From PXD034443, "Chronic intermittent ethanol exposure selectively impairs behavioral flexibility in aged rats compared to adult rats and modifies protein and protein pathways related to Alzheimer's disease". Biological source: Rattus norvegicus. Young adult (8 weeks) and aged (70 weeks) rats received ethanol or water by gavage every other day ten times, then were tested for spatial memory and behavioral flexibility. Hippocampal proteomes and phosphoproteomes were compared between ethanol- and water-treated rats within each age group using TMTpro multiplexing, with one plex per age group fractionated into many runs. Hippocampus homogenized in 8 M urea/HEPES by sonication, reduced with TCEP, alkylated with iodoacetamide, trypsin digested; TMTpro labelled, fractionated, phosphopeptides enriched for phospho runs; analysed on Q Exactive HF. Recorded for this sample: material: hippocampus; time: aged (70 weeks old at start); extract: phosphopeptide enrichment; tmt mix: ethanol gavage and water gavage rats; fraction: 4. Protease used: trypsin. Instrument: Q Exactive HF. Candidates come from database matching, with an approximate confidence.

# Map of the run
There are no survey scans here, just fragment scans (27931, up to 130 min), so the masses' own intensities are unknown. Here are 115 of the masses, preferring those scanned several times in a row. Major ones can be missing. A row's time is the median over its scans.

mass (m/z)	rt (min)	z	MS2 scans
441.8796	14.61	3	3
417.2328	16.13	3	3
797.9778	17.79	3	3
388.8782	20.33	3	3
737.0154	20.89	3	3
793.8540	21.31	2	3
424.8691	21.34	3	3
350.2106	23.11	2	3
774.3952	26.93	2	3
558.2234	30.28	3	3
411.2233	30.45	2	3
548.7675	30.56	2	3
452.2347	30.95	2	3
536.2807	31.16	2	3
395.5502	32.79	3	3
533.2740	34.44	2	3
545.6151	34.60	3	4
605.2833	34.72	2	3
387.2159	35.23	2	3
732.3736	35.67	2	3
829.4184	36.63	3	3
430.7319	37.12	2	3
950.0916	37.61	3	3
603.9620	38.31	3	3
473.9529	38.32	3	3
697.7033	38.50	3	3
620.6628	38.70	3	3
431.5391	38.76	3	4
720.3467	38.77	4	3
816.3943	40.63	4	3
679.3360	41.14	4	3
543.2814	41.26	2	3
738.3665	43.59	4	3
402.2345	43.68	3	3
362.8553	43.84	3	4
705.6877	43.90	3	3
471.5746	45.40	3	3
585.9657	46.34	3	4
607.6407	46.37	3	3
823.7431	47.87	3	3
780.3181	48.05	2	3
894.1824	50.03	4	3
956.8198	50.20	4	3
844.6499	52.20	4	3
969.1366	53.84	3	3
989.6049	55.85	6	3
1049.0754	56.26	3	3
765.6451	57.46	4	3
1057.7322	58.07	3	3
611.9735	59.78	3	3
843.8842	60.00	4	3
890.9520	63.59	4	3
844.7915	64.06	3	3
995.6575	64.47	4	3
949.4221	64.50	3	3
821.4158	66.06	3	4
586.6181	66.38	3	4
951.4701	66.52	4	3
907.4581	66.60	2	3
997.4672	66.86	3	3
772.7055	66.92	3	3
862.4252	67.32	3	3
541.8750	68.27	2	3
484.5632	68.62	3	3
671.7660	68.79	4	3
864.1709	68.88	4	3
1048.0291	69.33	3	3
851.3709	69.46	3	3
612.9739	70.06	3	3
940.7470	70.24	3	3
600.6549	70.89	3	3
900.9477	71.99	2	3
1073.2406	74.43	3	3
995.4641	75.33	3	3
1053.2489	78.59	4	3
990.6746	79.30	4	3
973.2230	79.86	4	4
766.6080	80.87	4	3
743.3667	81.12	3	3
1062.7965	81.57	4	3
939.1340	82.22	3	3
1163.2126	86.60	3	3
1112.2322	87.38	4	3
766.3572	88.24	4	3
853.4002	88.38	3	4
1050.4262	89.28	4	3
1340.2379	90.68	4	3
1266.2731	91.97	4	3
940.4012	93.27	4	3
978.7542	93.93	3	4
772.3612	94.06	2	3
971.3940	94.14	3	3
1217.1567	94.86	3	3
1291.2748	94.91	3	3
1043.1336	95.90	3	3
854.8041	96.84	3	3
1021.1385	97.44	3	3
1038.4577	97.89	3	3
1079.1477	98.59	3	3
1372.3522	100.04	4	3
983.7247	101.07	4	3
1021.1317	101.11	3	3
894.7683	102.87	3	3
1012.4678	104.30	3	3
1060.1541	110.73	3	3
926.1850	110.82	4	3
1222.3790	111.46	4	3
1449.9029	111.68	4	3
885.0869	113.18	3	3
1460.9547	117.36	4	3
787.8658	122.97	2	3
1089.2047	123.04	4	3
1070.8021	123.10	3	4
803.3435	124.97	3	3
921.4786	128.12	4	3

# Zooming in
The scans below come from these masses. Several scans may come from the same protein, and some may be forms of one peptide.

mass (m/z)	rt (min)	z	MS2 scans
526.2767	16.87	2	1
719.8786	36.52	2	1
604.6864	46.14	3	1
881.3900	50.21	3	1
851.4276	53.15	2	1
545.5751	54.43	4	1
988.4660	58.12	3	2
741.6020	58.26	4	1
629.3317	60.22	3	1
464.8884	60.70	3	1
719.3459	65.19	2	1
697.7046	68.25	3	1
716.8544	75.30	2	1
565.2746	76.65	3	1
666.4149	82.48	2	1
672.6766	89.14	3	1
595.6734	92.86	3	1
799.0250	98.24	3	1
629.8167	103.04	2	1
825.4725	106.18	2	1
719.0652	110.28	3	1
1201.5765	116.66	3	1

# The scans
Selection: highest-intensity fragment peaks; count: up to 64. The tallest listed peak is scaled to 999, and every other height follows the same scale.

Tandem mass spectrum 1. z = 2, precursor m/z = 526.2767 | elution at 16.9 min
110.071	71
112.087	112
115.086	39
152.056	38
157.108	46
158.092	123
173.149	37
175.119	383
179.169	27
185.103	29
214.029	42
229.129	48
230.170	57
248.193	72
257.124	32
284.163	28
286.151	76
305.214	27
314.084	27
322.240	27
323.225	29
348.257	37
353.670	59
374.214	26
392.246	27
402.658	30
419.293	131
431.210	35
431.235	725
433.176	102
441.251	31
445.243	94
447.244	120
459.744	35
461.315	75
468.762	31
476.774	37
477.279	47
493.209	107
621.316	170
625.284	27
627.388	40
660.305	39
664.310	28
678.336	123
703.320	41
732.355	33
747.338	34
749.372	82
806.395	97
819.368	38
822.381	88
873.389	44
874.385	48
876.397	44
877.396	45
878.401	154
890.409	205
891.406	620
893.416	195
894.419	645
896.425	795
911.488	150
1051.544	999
Top candidate: (tmtpro)-SGGN(deam)GAGAR (confidence 99%)
Source protein: MAP7 domain-containing protein 2 (Map7d2, D4A4L4)
Interpreted peaks: 112.087 imm R-17, 157.108 y1-18, 158.092 y1-17, 175.119 y1, 229.129 y2-17, 257.124 internal-GAGA, 286.151 y3-17, 305.214 intact tag, 374.214 y4, 392.246 b1, 431.235 y5, 621.316 b4, 660.305 y8, 678.336 b5, 749.372 b6, 806.395 b7, 1051.544 precursor

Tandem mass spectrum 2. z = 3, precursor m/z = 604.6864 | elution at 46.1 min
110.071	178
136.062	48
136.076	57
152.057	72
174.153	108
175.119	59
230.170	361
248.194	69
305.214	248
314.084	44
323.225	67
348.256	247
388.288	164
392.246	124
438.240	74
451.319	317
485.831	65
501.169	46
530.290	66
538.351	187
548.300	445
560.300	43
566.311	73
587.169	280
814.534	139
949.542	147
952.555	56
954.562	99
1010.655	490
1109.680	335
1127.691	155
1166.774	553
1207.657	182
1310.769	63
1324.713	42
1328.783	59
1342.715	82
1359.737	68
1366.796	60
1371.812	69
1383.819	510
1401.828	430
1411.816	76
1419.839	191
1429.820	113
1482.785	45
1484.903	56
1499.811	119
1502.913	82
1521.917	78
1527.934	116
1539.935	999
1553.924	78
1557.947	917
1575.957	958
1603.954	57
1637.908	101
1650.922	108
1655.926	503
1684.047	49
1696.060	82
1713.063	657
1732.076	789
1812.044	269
Top candidate: (tmtpro)-SSS(ph)PVK(tmtpro)SK(tmtpro) (confidence 75%); alternatively (tmtpro)-SS(ph)SPVK(tmtpro)SK(tmtpro) (confidence 15%)
Localization is not certain.
Source protein: MAP7 domain-containing protein 2 (Map7d2, D4A4L4)
Interpreted peaks, taking the likeliest candidate: 305.214 intact tag, 392.246 b1, 451.319 y1, 485.831 y3^2, 538.351 y2, 548.300 b3-98, 1166.774 y5, 1812.044 precursor

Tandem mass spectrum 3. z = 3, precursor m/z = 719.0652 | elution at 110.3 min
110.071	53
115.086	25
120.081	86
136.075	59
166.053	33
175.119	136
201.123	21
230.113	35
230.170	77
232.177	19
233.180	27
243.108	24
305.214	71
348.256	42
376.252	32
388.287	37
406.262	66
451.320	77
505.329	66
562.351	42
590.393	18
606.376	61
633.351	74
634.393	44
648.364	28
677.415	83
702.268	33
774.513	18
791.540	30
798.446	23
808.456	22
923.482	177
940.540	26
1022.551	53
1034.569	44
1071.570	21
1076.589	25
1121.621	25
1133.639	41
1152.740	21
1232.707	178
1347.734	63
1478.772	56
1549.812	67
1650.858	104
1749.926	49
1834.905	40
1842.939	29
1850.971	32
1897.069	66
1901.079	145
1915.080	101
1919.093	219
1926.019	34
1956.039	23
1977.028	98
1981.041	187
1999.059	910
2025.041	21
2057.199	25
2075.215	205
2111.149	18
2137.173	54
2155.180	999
Top candidate: (tmtpro)-TVTAMDVVY(ph)ALK(tmtpro)R (confidence 99%)
Source protein: Histone H4 (H4c2, P62804)
Interpreted peaks: 136.075 imm Y, 175.119 y1, 305.214 intact tag, 406.262 b1, 505.329 b2, 590.393 y2-17, 606.376 b3, 677.415 b4, 774.513 y4-17, 791.540 y4, 808.456 b5, 923.482 b6, 1022.551 b7, 1034.569 y5, 1121.621 b8, 1133.639 y6, 1232.707 y7, 1347.734 y8, 1478.772 y9, 1549.812 y10, 1650.858 y11, 1749.926 y12, 2155.180 precursor

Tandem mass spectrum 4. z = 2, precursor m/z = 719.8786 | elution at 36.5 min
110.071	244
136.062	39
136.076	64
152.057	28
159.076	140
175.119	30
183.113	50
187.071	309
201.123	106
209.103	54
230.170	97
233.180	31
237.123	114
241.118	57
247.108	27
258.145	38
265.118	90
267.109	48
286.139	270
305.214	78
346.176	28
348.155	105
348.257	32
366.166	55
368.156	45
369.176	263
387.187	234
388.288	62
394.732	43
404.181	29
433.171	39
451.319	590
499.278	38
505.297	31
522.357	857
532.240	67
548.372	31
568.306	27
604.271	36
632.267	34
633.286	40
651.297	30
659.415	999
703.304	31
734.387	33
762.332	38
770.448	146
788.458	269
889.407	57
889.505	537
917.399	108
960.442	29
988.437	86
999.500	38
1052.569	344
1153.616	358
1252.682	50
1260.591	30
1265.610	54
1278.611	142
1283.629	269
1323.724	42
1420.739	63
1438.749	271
Top candidate: DAVTYTEHAK(tmtpro) (confidence 99%)
Source protein: Histone H4 (H4c2, P62804)
Interpreted peaks: 110.071 imm H, 136.076 imm Y, 159.076 a2, 183.113 internal-VT-18, 187.071 b2, 201.123 internal-VT, 209.103 internal-HA, 237.123 internal-TY-28, 247.108 internal-TY-18, 258.145 a3, 265.118 internal-TY, 267.109 internal-EH, 286.139 b3, 305.214 intact tag, 348.155 internal-TYT-18, 366.166 internal-TYT, 368.156 internal-TEH, 369.176 b4-18, 387.187 b4, 451.319 y1, 522.357 y2, 532.240 b5-18, 568.306 y7-18^2, 633.286 b6-18, 651.297 b6, 659.415 y3, 762.332 b7-18, 770.448 y4-18, 788.458 y4, 889.407 a8, 889.505 y5, 917.399 b8, 960.442 a9, 988.437 b9, 1052.569 y6, 1153.616 y7, 1252.682 y8, 1323.724 y9, 1438.749 precursor

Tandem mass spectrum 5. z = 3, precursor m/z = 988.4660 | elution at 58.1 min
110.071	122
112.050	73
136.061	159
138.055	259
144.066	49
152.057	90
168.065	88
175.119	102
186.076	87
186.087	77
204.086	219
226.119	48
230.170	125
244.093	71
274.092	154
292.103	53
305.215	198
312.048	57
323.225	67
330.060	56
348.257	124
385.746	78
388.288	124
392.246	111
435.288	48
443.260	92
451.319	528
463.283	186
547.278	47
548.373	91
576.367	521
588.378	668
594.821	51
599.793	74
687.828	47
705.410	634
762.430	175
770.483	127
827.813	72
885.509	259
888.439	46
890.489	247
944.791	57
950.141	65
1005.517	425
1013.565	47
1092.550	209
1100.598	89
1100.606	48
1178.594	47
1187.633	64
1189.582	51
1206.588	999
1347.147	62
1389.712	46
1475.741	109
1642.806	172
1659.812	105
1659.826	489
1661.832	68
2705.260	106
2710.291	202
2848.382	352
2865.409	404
Top candidate: (tmtpro)-SALEGQDSNPSSSNSSQDS(ph)LHK(tmtpro) (confidence 99%)
Source protein: Liprin-alpha-4 (Ppfia4, Q91Z80)
Interpreted peaks: 110.071 imm H, 186.087 internal-GQ, 244.093 internal-QD, 305.215 intact tag, 385.746 y4-98^2, 392.246 b1, 435.288 a2, 443.260 y5-98^2, 451.319 y1, 463.283 b2, 548.373 a3, 576.367 b3, 588.378 y2, 599.793 y7^2, 705.410 b4, 762.430 b5, 770.483 y4-98, 885.509 y5-98, 890.489 b6, 1005.517 b7, 1013.565 y6-98, 1092.550 b8, 1100.598 y7-98, 1178.594 a9, 1187.633 y8-98, 1206.588 b9, 1475.741 y11-98, 1659.826 y13-98

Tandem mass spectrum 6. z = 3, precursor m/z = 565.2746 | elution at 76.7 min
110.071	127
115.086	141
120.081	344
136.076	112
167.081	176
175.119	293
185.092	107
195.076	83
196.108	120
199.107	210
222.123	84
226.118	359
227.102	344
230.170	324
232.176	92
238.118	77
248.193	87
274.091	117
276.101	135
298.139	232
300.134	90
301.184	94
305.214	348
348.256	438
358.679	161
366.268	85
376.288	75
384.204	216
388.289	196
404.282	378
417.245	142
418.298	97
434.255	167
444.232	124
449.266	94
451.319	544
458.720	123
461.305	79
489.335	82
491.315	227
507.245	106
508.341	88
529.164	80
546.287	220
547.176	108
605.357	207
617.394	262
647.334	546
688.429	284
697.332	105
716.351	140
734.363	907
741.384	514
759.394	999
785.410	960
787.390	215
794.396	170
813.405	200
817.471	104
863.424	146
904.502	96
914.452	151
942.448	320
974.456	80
Top candidate: (tmtpro)-VSNQS(ph)FTEIER (confidence 99%)
Source protein: ADP-ribosylation factor GTPase-activating protein 2 (Arfgap2, Q3MID3)
Interpreted peaks: 120.081 imm F, 175.119 y1, 305.214 intact tag, 376.288 a1, 404.282 b1, 417.245 y3, 491.315 b2, 546.287 y4, 605.357 b3, 647.334 y5, 794.396 y6, 863.424 y7-98

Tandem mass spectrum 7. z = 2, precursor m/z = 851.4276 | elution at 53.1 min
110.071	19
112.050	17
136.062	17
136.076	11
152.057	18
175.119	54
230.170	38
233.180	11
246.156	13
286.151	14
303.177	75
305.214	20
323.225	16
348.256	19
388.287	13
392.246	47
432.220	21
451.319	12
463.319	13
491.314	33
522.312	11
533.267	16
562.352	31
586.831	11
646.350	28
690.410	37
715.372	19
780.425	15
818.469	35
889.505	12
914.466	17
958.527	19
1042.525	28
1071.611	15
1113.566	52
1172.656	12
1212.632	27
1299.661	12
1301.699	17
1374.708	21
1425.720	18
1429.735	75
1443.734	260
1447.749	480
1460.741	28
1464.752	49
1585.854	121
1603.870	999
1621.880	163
Top candidate: (tmtpro)-SVAQQAS(ph)LTEQR (confidence 99%)
Source protein: Rap1 GTPase-GDP dissociation stimulator 1 (Rap1gds1, A0A0G2K1D2)
Interpreted peaks: 175.119 y1, 286.151 y2-17, 303.177 y2, 305.214 intact tag, 392.246 b1, 432.220 y3, 463.319 a2, 491.314 b2, 533.267 y4, 562.352 b3, 646.350 y5, 690.410 b4, 715.372 y6-98, 818.469 b5, 889.505 b6, 914.466 y8-98, 958.527 b7-98, 1042.525 y9-98, 1071.611 b8-98, 1113.566 y10-98, 1172.656 b9-98, 1212.632 y11-98, 1301.699 b10-98

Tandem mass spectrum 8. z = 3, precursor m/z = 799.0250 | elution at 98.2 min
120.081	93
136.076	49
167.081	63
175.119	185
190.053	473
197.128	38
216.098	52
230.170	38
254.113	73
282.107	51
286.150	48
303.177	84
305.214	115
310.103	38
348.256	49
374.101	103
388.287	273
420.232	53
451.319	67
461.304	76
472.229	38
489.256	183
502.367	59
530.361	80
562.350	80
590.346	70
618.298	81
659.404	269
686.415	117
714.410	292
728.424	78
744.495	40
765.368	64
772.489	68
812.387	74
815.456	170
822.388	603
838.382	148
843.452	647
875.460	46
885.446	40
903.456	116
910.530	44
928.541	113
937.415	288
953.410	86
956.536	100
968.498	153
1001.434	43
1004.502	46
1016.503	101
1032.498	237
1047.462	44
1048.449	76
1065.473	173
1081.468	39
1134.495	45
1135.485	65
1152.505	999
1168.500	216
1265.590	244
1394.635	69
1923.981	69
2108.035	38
Top candidate: unknown

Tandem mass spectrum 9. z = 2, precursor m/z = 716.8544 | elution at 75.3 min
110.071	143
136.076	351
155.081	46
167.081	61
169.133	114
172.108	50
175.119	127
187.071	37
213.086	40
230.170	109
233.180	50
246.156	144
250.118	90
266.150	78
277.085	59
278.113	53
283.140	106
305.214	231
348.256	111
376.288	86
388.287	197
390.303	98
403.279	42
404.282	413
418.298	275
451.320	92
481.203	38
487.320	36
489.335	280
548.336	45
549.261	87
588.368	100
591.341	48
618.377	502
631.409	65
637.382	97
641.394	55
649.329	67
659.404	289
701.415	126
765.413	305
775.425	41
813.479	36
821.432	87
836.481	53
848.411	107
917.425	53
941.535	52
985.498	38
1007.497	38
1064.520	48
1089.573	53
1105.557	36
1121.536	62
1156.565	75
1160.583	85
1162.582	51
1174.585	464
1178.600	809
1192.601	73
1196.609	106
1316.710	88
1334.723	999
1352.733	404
Top candidate: (tmtpro)-IS(ph)GLESSEAR (confidence 90%)
Source protein: ADP-ribosylation factor GTPase-activating protein 2 (Arfgap2, Q3MID3)
Interpreted peaks: 175.119 y1, 246.156 y2, 305.214 intact tag, 390.303 a1, 418.298 b1, 487.320 b2-98, 549.261 y5, 848.411 y8, 917.425 y9-98, 1089.573 b8-98

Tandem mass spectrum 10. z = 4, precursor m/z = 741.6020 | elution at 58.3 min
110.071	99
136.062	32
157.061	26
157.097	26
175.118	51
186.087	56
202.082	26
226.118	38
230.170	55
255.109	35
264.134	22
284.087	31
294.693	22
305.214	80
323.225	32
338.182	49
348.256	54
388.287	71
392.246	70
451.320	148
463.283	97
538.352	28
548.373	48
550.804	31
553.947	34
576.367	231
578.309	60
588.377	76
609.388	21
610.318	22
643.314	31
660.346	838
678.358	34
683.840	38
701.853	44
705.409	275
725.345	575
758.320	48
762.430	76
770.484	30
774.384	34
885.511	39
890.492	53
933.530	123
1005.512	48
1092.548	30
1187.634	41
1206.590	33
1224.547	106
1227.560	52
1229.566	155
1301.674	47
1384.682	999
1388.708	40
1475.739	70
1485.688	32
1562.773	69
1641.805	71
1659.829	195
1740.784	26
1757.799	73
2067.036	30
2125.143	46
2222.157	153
Same neutral mass as scan 5, in a different charge state and at about the same time. Shared peaks include that scan's b4, b5, b6, b7, b8, b9, y1 and y2.
Top candidate: (tmtpro)-SALEGQDSNPSSSNSSQDS(ph)LHK(tmtpro) (confidence 75%); alternatively (tmtpro)-SALEGQDSNPSSSNSS(ph)QDSLHK(tmtpro) (confidence 25%)
Localization is not certain.
Source protein: Liprin-alpha-4 (Ppfia4, Q91Z80)
Interpreted peaks, taking the likeliest candidate: 110.071 imm H, 294.693 y2^2, 305.214 intact tag, 392.246 b1, 451.320 y1, 463.283 b2, 548.373 a3, 550.804 y7-98^2, 576.367 b3, 588.377 y2, 643.314 y8^2, 705.409 b4, 762.430 b5, 770.484 y4-98, 885.511 y5-98, 890.492 b6, 1005.512 b7, 1092.548 b8, 1187.634 y8-98, 1206.590 b9, 1301.674 y9-98, 1388.708 y10-98, 1475.739 y11-98, 1562.773 y12-98, 1659.829 y13-98, 1740.784 y13-17, 1757.799 y13

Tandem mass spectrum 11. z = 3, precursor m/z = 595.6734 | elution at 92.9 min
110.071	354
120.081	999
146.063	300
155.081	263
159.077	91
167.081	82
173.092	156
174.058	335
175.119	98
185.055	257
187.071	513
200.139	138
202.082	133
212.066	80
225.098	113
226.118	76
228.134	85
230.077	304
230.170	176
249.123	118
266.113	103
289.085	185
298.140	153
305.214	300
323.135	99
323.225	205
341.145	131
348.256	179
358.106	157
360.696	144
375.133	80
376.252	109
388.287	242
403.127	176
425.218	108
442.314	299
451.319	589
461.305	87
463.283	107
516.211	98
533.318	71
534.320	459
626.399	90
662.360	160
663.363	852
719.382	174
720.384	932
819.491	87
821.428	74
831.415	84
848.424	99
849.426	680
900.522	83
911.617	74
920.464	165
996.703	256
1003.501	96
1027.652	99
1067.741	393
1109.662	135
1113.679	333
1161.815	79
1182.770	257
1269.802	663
Top candidate: (ac)-MDNLSDALK(tmtpro)K(tmtpro) (confidence 99%)
Source protein: Rap1 GTPase-GDP dissociation stimulator 1 (Rap1gds1, A0A0G2K1D2)
Interpreted peaks: 146.063 a1, 174.058 b1, 289.085 b2, 305.214 intact tag, 375.133 a3, 403.127 b3, 442.314 y2^2, 451.319 y1, 516.211 b4, 626.399 y6-18^2, 996.703 y3, 1067.741 y4, 1182.770 y5, 1269.802 y6

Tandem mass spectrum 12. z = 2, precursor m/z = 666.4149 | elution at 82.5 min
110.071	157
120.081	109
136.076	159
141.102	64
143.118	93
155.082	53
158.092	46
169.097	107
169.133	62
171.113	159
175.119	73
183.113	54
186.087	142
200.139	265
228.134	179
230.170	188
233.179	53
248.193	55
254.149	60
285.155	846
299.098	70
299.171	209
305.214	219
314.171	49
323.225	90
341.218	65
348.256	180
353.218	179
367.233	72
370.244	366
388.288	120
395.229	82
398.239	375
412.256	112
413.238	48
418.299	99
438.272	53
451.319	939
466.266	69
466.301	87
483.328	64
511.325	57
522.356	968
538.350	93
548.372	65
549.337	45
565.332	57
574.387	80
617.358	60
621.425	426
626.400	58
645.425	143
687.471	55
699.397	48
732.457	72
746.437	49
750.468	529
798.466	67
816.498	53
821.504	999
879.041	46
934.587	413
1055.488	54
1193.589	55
Top candidate: VANIIAEVAK(tmtpro) (confidence 99%)
Source protein: Rap1 GTPase-GDP dissociation stimulator 1 (Rap1gds1, A0A0G2K1D2)
Interpreted peaks: 143.118 a2, 158.092 internal-AN-28, 171.113 b2, 186.087 internal-AN, 200.139 internal-NI-28, 228.134 internal-NI, 285.155 b3, 299.171 internal-ANI, 305.214 intact tag, 314.171 internal-IAE, 341.218 internal-NII, 370.244 a4, 398.239 b4, 412.256 internal-ANII, 413.238 internal-IAEV, 451.319 y1, 483.328 a5, 511.325 b5, 522.356 y2, 565.332 b6-17, 621.425 y3, 732.457 y4-18, 750.468 y4, 821.504 y5, 934.587 y6

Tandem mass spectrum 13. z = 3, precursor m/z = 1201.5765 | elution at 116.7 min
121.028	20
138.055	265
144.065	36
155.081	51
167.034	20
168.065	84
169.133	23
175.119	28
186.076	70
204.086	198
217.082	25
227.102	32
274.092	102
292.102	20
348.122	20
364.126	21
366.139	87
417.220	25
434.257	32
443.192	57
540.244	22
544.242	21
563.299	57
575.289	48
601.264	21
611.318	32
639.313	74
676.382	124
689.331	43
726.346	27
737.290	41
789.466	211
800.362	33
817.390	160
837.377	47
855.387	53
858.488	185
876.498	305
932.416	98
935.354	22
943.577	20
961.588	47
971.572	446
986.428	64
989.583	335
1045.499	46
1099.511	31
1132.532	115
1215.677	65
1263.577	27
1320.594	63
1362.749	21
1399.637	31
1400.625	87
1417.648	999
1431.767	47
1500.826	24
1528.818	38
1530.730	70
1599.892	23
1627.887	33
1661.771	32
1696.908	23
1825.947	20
Top candidate: (tmtpro)-EELISIPEFS(ph)PVSEMIPGMSLDQNGTGNAR (confidence 95%)
Source protein: MAP7 domain-containing protein 2 (Map7d2, D4A4L4)
Interpreted peaks: 155.081 internal-PG, 175.119 y1, 217.082 internal-SE, 227.102 internal-PE, 348.122 internal-SEM, 364.126 internal-S(ph)PV, 417.220 y4, 434.257 b1, 544.242 internal-PVSEM, 563.299 b2, 575.289 y6, 601.264 internal-PGMSLD, 676.382 b3, 689.331 y7, 737.290 internal-PEFS(ph)PV, 789.466 b4, 800.362 y8-17, 817.390 y8, 858.488 b5-18, 876.498 b5, 932.416 y9, 961.588 a6, 971.572 b6-18, 989.583 b6, 1045.499 y10, 1132.532 y11, 1215.677 b8, 1263.577 y12, 1320.594 y13, 1362.749 b9, 1399.637 y14-18, 1400.625 y14-17, 1417.648 y14, 1431.767 b10-98, 1528.818 b11-98, 1530.730 y15, 1627.887 b12-98, 1661.771 y16

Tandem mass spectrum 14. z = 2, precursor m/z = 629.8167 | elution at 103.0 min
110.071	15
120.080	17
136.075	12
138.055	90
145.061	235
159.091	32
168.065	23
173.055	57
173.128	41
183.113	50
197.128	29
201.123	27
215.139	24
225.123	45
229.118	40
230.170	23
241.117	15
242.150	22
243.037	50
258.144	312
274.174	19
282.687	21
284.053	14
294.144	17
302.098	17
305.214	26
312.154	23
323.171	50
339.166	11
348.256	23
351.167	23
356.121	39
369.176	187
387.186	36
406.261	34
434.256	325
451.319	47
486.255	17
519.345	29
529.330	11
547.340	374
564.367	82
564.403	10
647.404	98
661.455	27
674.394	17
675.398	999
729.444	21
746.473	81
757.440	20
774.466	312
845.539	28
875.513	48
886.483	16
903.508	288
Top candidate: (tmtpro)-ELQVELS(ph)G (confidence 99%)
Source protein: Stathmin-2 (Stmn2, P21818)
Interpreted peaks: 145.061 y2-98, 201.123 internal-VE-28, 229.118 internal-VE, 242.150 internal-LQ, 243.037 y2, 258.144 y3-98, 305.214 intact tag, 356.121 y3, 387.186 y4-98, 406.261 a1, 434.256 b1, 486.255 y5-98, 519.345 a2, 529.330 b2-18, 547.340 b2, 647.404 a3, 675.398 b3, 746.473 a4, 757.440 b4-17, 774.466 b4, 875.513 a5, 886.483 b5-17, 903.508 b5

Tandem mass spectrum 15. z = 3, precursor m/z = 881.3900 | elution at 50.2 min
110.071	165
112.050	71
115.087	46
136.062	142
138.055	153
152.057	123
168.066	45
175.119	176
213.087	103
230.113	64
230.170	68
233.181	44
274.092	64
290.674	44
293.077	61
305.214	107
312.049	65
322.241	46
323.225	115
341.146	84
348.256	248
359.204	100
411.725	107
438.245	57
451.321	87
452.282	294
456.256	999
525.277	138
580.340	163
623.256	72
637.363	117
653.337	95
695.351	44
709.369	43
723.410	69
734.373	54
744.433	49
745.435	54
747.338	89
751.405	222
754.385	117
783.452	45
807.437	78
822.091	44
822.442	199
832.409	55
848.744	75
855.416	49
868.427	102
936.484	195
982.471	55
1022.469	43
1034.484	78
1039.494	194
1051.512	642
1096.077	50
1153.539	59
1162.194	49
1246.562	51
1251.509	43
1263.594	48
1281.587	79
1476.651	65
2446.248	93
Top candidate: (tmtpro)-FQGNANDPDQNGNNTQS(ph)PPSR (confidence 99%)
Source protein: Cortactin-binding protein 2 (Cttnbp2, Q2IBD4)
Interpreted peaks: 175.119 y1, 213.087 internal-DP, 230.113 internal-TQ, 305.214 intact tag, 341.146 internal-PDQ, 359.204 y3, 438.245 y4-18, 452.282 b1, 456.256 y4, 525.277 y5-98, 580.340 b2, 623.256 y5, 637.363 b3, 653.337 y6-98, 723.410 a4, 734.373 b4-17, 747.338 y14-98^2, 751.405 b4, 754.385 y7-98, 822.442 b5, 868.427 y8-98, 936.484 b6, 982.471 y9-98, 1034.484 b7-17, 1039.494 y10-98, 1051.512 b7, 1153.539 y11-98, 1246.562 b9-17, 1251.509 y11, 1263.594 b9, 1281.587 y12-98

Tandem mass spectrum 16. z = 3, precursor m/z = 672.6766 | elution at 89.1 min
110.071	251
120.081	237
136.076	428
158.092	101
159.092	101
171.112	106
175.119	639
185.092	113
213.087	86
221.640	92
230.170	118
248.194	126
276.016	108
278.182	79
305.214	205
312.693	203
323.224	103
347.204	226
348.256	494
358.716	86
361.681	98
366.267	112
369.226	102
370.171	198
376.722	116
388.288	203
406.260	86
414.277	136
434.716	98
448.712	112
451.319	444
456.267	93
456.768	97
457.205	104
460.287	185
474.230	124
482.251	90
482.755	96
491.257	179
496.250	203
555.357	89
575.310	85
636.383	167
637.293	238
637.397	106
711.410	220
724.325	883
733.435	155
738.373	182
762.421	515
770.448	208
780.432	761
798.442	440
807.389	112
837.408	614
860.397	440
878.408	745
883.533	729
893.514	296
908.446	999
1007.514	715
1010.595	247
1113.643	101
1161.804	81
Top candidate: (tmtpro)-HLS(ph)SSIVAISYSPDR (confidence 98%)
Source protein: MAP7 domain-containing protein 2 (Map7d2, D4A4L4)
Interpreted peaks: 110.071 imm H, 136.076 imm Y, 158.092 y1-17, 171.112 internal-VA, 175.119 y1, 185.092 internal-SP, 213.087 internal-PD, 221.640 b1^2, 278.182 b2^2, 305.214 intact tag, 312.693 b3-98^2, 361.681 b3^2, 370.171 y3-17, 414.277 a1, 448.712 b5^2, 456.267 b6-98^2, 456.768 b6-98^2 iso1, 457.205 y4-17, 474.230 y4, 496.250 b6-18^2, 555.357 b2, 637.293 y5, 711.410 b4-98, 724.325 y6, 798.442 b5-98, 837.408 y7, 878.408 b5-18, 908.446 y8, 1007.514 y9, 1010.595 b7-98

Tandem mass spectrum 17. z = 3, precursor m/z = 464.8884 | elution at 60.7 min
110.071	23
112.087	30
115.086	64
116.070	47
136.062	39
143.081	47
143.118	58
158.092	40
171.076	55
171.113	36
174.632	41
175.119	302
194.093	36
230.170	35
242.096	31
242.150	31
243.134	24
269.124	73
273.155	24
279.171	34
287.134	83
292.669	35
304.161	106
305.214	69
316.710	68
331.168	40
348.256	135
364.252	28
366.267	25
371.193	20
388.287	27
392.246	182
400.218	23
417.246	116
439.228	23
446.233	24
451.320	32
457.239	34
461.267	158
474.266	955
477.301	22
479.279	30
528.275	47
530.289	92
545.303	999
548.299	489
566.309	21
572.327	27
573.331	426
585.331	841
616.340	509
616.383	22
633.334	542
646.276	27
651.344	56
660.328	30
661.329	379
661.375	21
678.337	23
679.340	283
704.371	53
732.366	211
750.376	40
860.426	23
Top candidate: (tmtpro)-SSS(ph)MAAGLER (confidence 90%); alternatively (tmtpro)-SS(ph)SMAAGLER (confidence 10%)
Localization is not certain.
Source protein: BAR/IMD domain-containing adapter protein 2 (Baiap2, Q6GMN2)
Interpreted peaks, taking the likeliest candidate: 112.087 imm R-17, 115.086 internal-AA-28, 143.081 internal-AA, 143.118 internal-GL-28, 158.092 y1-17, 171.113 internal-GL, 175.119 y1, 242.150 internal-AGL, 243.134 internal-LE, 273.155 y5^2, 287.134 y2-17, 304.161 y2, 305.214 intact tag, 364.252 a1, 371.193 internal-AGLE, 392.246 b1, 400.218 y3-17, 417.246 y3, 457.239 y4-17, 461.267 b2-18, 474.266 y4, 479.279 b2, 528.275 y5-17, 545.303 y5, 548.299 b3-98, 616.340 y6, 646.276 b3, 679.340 b4-98, 750.376 b5-98

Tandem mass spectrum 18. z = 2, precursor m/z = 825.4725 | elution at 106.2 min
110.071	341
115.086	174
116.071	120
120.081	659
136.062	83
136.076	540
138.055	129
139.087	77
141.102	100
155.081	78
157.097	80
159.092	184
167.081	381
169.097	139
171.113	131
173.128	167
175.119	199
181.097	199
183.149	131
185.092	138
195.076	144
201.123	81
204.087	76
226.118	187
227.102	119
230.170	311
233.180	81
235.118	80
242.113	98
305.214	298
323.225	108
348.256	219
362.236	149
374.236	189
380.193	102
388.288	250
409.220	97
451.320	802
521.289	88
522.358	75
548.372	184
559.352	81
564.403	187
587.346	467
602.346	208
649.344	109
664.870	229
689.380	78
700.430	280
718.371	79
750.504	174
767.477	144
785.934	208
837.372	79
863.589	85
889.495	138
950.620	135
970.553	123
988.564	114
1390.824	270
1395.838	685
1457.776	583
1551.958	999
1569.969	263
Top candidate: (tmtpro)-S(ph)IDSLSVLK(tmtpro) (confidence 90%)
Source protein: Spermatogenesis associated 13 (Spata13, A0A8I6ACW7)
Interpreted peaks: 305.214 intact tag, 451.320 y1, 564.403 y2, 602.346 b3-98, 689.380 b4-98, 750.504 y4, 863.589 y5, 889.495 b6-98, 950.620 y6, 988.564 b7-98

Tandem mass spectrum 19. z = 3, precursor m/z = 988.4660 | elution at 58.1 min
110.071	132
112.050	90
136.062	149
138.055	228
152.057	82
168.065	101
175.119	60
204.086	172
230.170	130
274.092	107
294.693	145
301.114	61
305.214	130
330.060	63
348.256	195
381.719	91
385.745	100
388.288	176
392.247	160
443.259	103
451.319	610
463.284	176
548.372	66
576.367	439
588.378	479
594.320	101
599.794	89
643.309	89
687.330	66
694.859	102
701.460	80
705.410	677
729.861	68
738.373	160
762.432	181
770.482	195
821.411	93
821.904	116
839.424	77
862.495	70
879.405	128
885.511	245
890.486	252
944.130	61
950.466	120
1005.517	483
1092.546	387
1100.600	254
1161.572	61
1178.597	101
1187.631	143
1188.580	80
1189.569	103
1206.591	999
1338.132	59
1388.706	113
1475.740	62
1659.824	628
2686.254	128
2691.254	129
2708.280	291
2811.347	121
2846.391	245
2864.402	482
Same precursor as scan 5 and at about the same time. Recurring here: that scan's b5, b6, b7, b8, b9, y1, y2 and y7^2.
Top candidate: (tmtpro)-SALEGQDSNPSSSNSSQDS(ph)LHK(tmtpro) (confidence 99%)
Source protein: Liprin-alpha-4 (Ppfia4, Q91Z80)
Interpreted peaks: 110.071 imm H, 294.693 y2^2, 301.114 internal-GQD, 305.214 intact tag, 385.745 y4-98^2, 392.247 b1, 443.259 y5-98^2, 451.319 y1, 463.284 b2, 548.372 a3, 576.367 b3, 588.378 y2, 594.320 y8-98^2, 599.794 y7^2, 643.309 y8^2, 694.859 y10-98^2, 701.460 y3, 705.410 b4, 738.373 y11-98^2, 762.432 b5, 770.482 y4-98, 862.495 a6, 879.405 y13^2, 885.511 y5-98, 890.486 b6, 1005.517 b7, 1092.546 b8, 1100.600 y7-98, 1178.597 a9, 1187.631 y8-98, 1188.580 b9-18, 1189.569 b9-17, 1206.591 b9, 1388.706 y10-98, 1475.740 y11-98, 1659.824 y13-98

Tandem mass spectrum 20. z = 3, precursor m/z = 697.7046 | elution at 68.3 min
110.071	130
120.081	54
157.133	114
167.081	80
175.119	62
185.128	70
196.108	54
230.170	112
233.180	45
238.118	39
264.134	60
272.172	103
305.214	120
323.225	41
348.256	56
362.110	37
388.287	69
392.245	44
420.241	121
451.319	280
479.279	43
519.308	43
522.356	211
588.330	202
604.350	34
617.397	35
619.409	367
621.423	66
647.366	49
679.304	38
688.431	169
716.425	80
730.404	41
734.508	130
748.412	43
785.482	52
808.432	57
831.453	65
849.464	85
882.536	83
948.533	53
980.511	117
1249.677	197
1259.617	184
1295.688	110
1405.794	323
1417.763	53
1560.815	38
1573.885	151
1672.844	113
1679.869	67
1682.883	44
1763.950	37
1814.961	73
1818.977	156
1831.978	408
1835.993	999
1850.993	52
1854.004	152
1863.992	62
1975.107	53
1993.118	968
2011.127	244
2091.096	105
Top candidate: (tmtpro)-DVSPT(ph)SRDN(deam)LVAK(tmtpro) (confidence 65%)
Source protein: Cortactin-binding protein 2 (Cttnbp2, Q2IBD4), if the peptide is right
Interpreted peaks: 305.214 intact tag, 392.245 a1, 420.241 b1, 451.319 y1, 519.308 b2, 522.356 y2, 588.330 b3-18, 604.350 y8^2, 621.423 y3, 679.304 b9^2, 734.508 y4, 1259.617 b9-98, 1573.885 y12-98, 2091.096 precursor

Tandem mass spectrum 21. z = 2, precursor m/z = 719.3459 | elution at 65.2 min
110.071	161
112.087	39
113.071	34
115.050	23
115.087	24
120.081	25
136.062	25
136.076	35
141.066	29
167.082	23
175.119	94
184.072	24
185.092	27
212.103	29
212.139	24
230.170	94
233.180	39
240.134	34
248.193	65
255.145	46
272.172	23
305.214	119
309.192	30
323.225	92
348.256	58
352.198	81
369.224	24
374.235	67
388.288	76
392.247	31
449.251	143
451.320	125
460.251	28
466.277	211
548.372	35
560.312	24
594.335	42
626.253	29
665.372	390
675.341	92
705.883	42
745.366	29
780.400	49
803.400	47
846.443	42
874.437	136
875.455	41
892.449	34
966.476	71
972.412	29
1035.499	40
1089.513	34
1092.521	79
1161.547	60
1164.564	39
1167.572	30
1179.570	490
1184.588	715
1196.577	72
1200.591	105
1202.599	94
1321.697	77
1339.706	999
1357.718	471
Top candidate: (tmtpro)-S(ph)WDPAQPPR (confidence 90%)
Source protein: Cytochrome P450 2D26 (Cyp2d26, P10634)
Interpreted peaks: 112.087 imm R-17, 175.119 y1, 255.145 y2-17, 272.172 y2, 305.214 intact tag, 352.198 y3-17, 369.224 y3, 560.312 b2-98, 665.372 y6, 675.341 b3-98, 780.400 y7, 966.476 y8

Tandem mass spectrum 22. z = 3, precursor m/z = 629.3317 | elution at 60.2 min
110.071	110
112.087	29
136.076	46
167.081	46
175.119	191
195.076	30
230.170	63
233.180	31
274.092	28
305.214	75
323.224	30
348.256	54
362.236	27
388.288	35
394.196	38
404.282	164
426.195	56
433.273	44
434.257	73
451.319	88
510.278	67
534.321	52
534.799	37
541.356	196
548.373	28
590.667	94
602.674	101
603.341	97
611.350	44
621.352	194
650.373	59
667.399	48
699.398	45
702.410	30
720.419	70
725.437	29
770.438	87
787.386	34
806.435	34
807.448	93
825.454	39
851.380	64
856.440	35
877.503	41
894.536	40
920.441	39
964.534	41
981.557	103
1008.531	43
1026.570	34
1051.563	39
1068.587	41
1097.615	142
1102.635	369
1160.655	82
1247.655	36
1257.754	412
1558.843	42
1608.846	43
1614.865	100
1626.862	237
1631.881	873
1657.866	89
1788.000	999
Top candidate: (tmtpro)-GATSVSSGGLGS(ph)PLRR (confidence 99%)
Source protein: MAP7 domain-containing protein 2 (Map7d2, D4A4L4)
Interpreted peaks: 112.087 imm R-17, 175.119 y1, 305.214 intact tag, 362.236 b1, 433.273 b2, 534.321 b3, 534.799 y11-98^2, 541.356 y4, 603.341 b4-18, 621.352 b4, 667.399 y6-98, 702.410 b5-18, 720.419 b5, 807.448 b6, 856.440 b15^2, 981.557 y10-98, 1008.531 b9, 1068.587 y11-98, 1247.655 b12-98

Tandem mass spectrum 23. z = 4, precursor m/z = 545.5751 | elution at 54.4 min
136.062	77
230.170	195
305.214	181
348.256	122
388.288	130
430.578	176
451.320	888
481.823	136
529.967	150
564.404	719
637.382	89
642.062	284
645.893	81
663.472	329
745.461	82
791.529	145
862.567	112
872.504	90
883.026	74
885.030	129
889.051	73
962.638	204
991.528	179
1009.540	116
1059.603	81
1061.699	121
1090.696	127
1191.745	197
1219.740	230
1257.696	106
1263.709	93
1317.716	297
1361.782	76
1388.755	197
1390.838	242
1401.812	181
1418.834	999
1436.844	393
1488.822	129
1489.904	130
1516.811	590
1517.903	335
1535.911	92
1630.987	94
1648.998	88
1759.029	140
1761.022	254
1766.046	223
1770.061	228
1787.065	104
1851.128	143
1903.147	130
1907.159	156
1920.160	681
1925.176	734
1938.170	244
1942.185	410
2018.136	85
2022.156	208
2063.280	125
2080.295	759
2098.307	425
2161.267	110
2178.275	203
Top candidate: (tmtpro)-RK(tmtpro)S(ph)QEAQVLK(tmtpro) (confidence 99%)
Source protein: Stathmin-2 (Stmn2, P21818)
Interpreted peaks: 305.214 intact tag, 451.320 y1, 481.823 b3-98^2, 564.404 y2, 645.893 b6-98^2, 663.472 y3, 791.529 y4, 862.567 y5, 962.638 b3-98, 1090.696 b4-98, 1219.740 b5-98, 1317.716 b5, 1388.755 b6, 1418.834 b7-98, 1488.822 a7, 1516.811 b7, 1517.903 b8-98, 1630.987 b9-98

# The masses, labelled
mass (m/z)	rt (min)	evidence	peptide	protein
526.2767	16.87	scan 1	(tmtpro)-SGGN(deam)GAGAR	Map7d2
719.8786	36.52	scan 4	DAVTYTEHAK(tmtpro)	H4c2
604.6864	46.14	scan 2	(tmtpro)-SSS(ph)PVK(tmtpro)SK(tmtpro) (site uncertain)	Map7d2
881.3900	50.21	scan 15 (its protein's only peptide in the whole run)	(tmtpro)-FQGNANDPDQNGNNTQS(ph)PPSR	Cttnbp2 (rests on one peptide)
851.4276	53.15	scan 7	(tmtpro)-SVAQQAS(ph)LTEQR	Rap1gds1
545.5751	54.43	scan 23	(tmtpro)-RK(tmtpro)S(ph)QEAQVLK(tmtpro)	Stmn2
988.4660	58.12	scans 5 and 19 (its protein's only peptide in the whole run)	(tmtpro)-SALEGQDSNPSSSNSSQDS(ph)LHK(tmtpro)	Ppfia4 (rests on one peptide)
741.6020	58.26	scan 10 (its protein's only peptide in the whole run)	(tmtpro)-SALEGQDSNPSSSNSSQDS(ph)LHK(tmtpro) (site uncertain)	Ppfia4 (rests on one peptide)
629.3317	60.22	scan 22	(tmtpro)-GATSVSSGGLGS(ph)PLRR	Map7d2
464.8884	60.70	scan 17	(tmtpro)-SSS(ph)MAAGLER (site uncertain)	Baiap2
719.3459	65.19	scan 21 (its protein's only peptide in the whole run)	(tmtpro)-S(ph)WDPAQPPR	Cyp2d26 (rests on one peptide)
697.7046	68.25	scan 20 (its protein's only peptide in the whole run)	(tmtpro)-DVSPT(ph)SRDN(deam)LVAK(tmtpro) (uncertain)	Cttnbp2, if the peptide is right (rests on one peptide)
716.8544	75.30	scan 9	(tmtpro)-IS(ph)GLESSEAR	Arfgap2
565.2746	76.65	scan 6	(tmtpro)-VSNQS(ph)FTEIER	Arfgap2
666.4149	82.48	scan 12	VANIIAEVAK(tmtpro)	Rap1gds1
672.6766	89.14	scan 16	(tmtpro)-HLS(ph)SSIVAISYSPDR	Map7d2
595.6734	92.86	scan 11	(ac)-MDNLSDALK(tmtpro)K(tmtpro)	Rap1gds1
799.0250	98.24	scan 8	unassigned	-
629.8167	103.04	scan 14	(tmtpro)-ELQVELS(ph)G	Stmn2
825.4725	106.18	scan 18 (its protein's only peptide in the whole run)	(tmtpro)-S(ph)IDSLSVLK(tmtpro)	Spata13 (rests on one peptide)
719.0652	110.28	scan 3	(tmtpro)-TVTAMDVVY(ph)ALK(tmtpro)R	H4c2
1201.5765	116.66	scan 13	(tmtpro)-EELISIPEFS(ph)PVSEMIPGMSLDQNGTGNAR	Map7d2

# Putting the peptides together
- Scans 1, 2, 13, 16 and 22: 5 peptides of MAP7 domain-containing protein 2 (Map7d2, D4A4L4). These scans cover residues 4-12, 221-235, 288-303, 314-321 and 686-715 of its 763 residues.
- Scans 3 and 4: 2 peptides of Histone H4 (H4c2, P62804). These scans cover residues 69-78 and 81-93 of its 103 residues.
- Scans 6 and 9: 2 peptides of ADP-ribosylation factor GTPase-activating protein 2 (Arfgap2, Q3MID3). These scans cover residues 235-245 and 412-421 of its 520 residues.
- Scans 7, 11 and 12: 3 peptides of Rap1 GTPase-GDP dissociation stimulator 1 (Rap1gds1, A0A0G2K1D2). These scans cover residues 1-10, 68-77 and 591-602 of its 607 residues.
- Scans 14 and 23: 2 peptides of Stathmin-2 (Stmn2, P21818). These scans cover residues 95-104 and 172-179 of its 179 residues.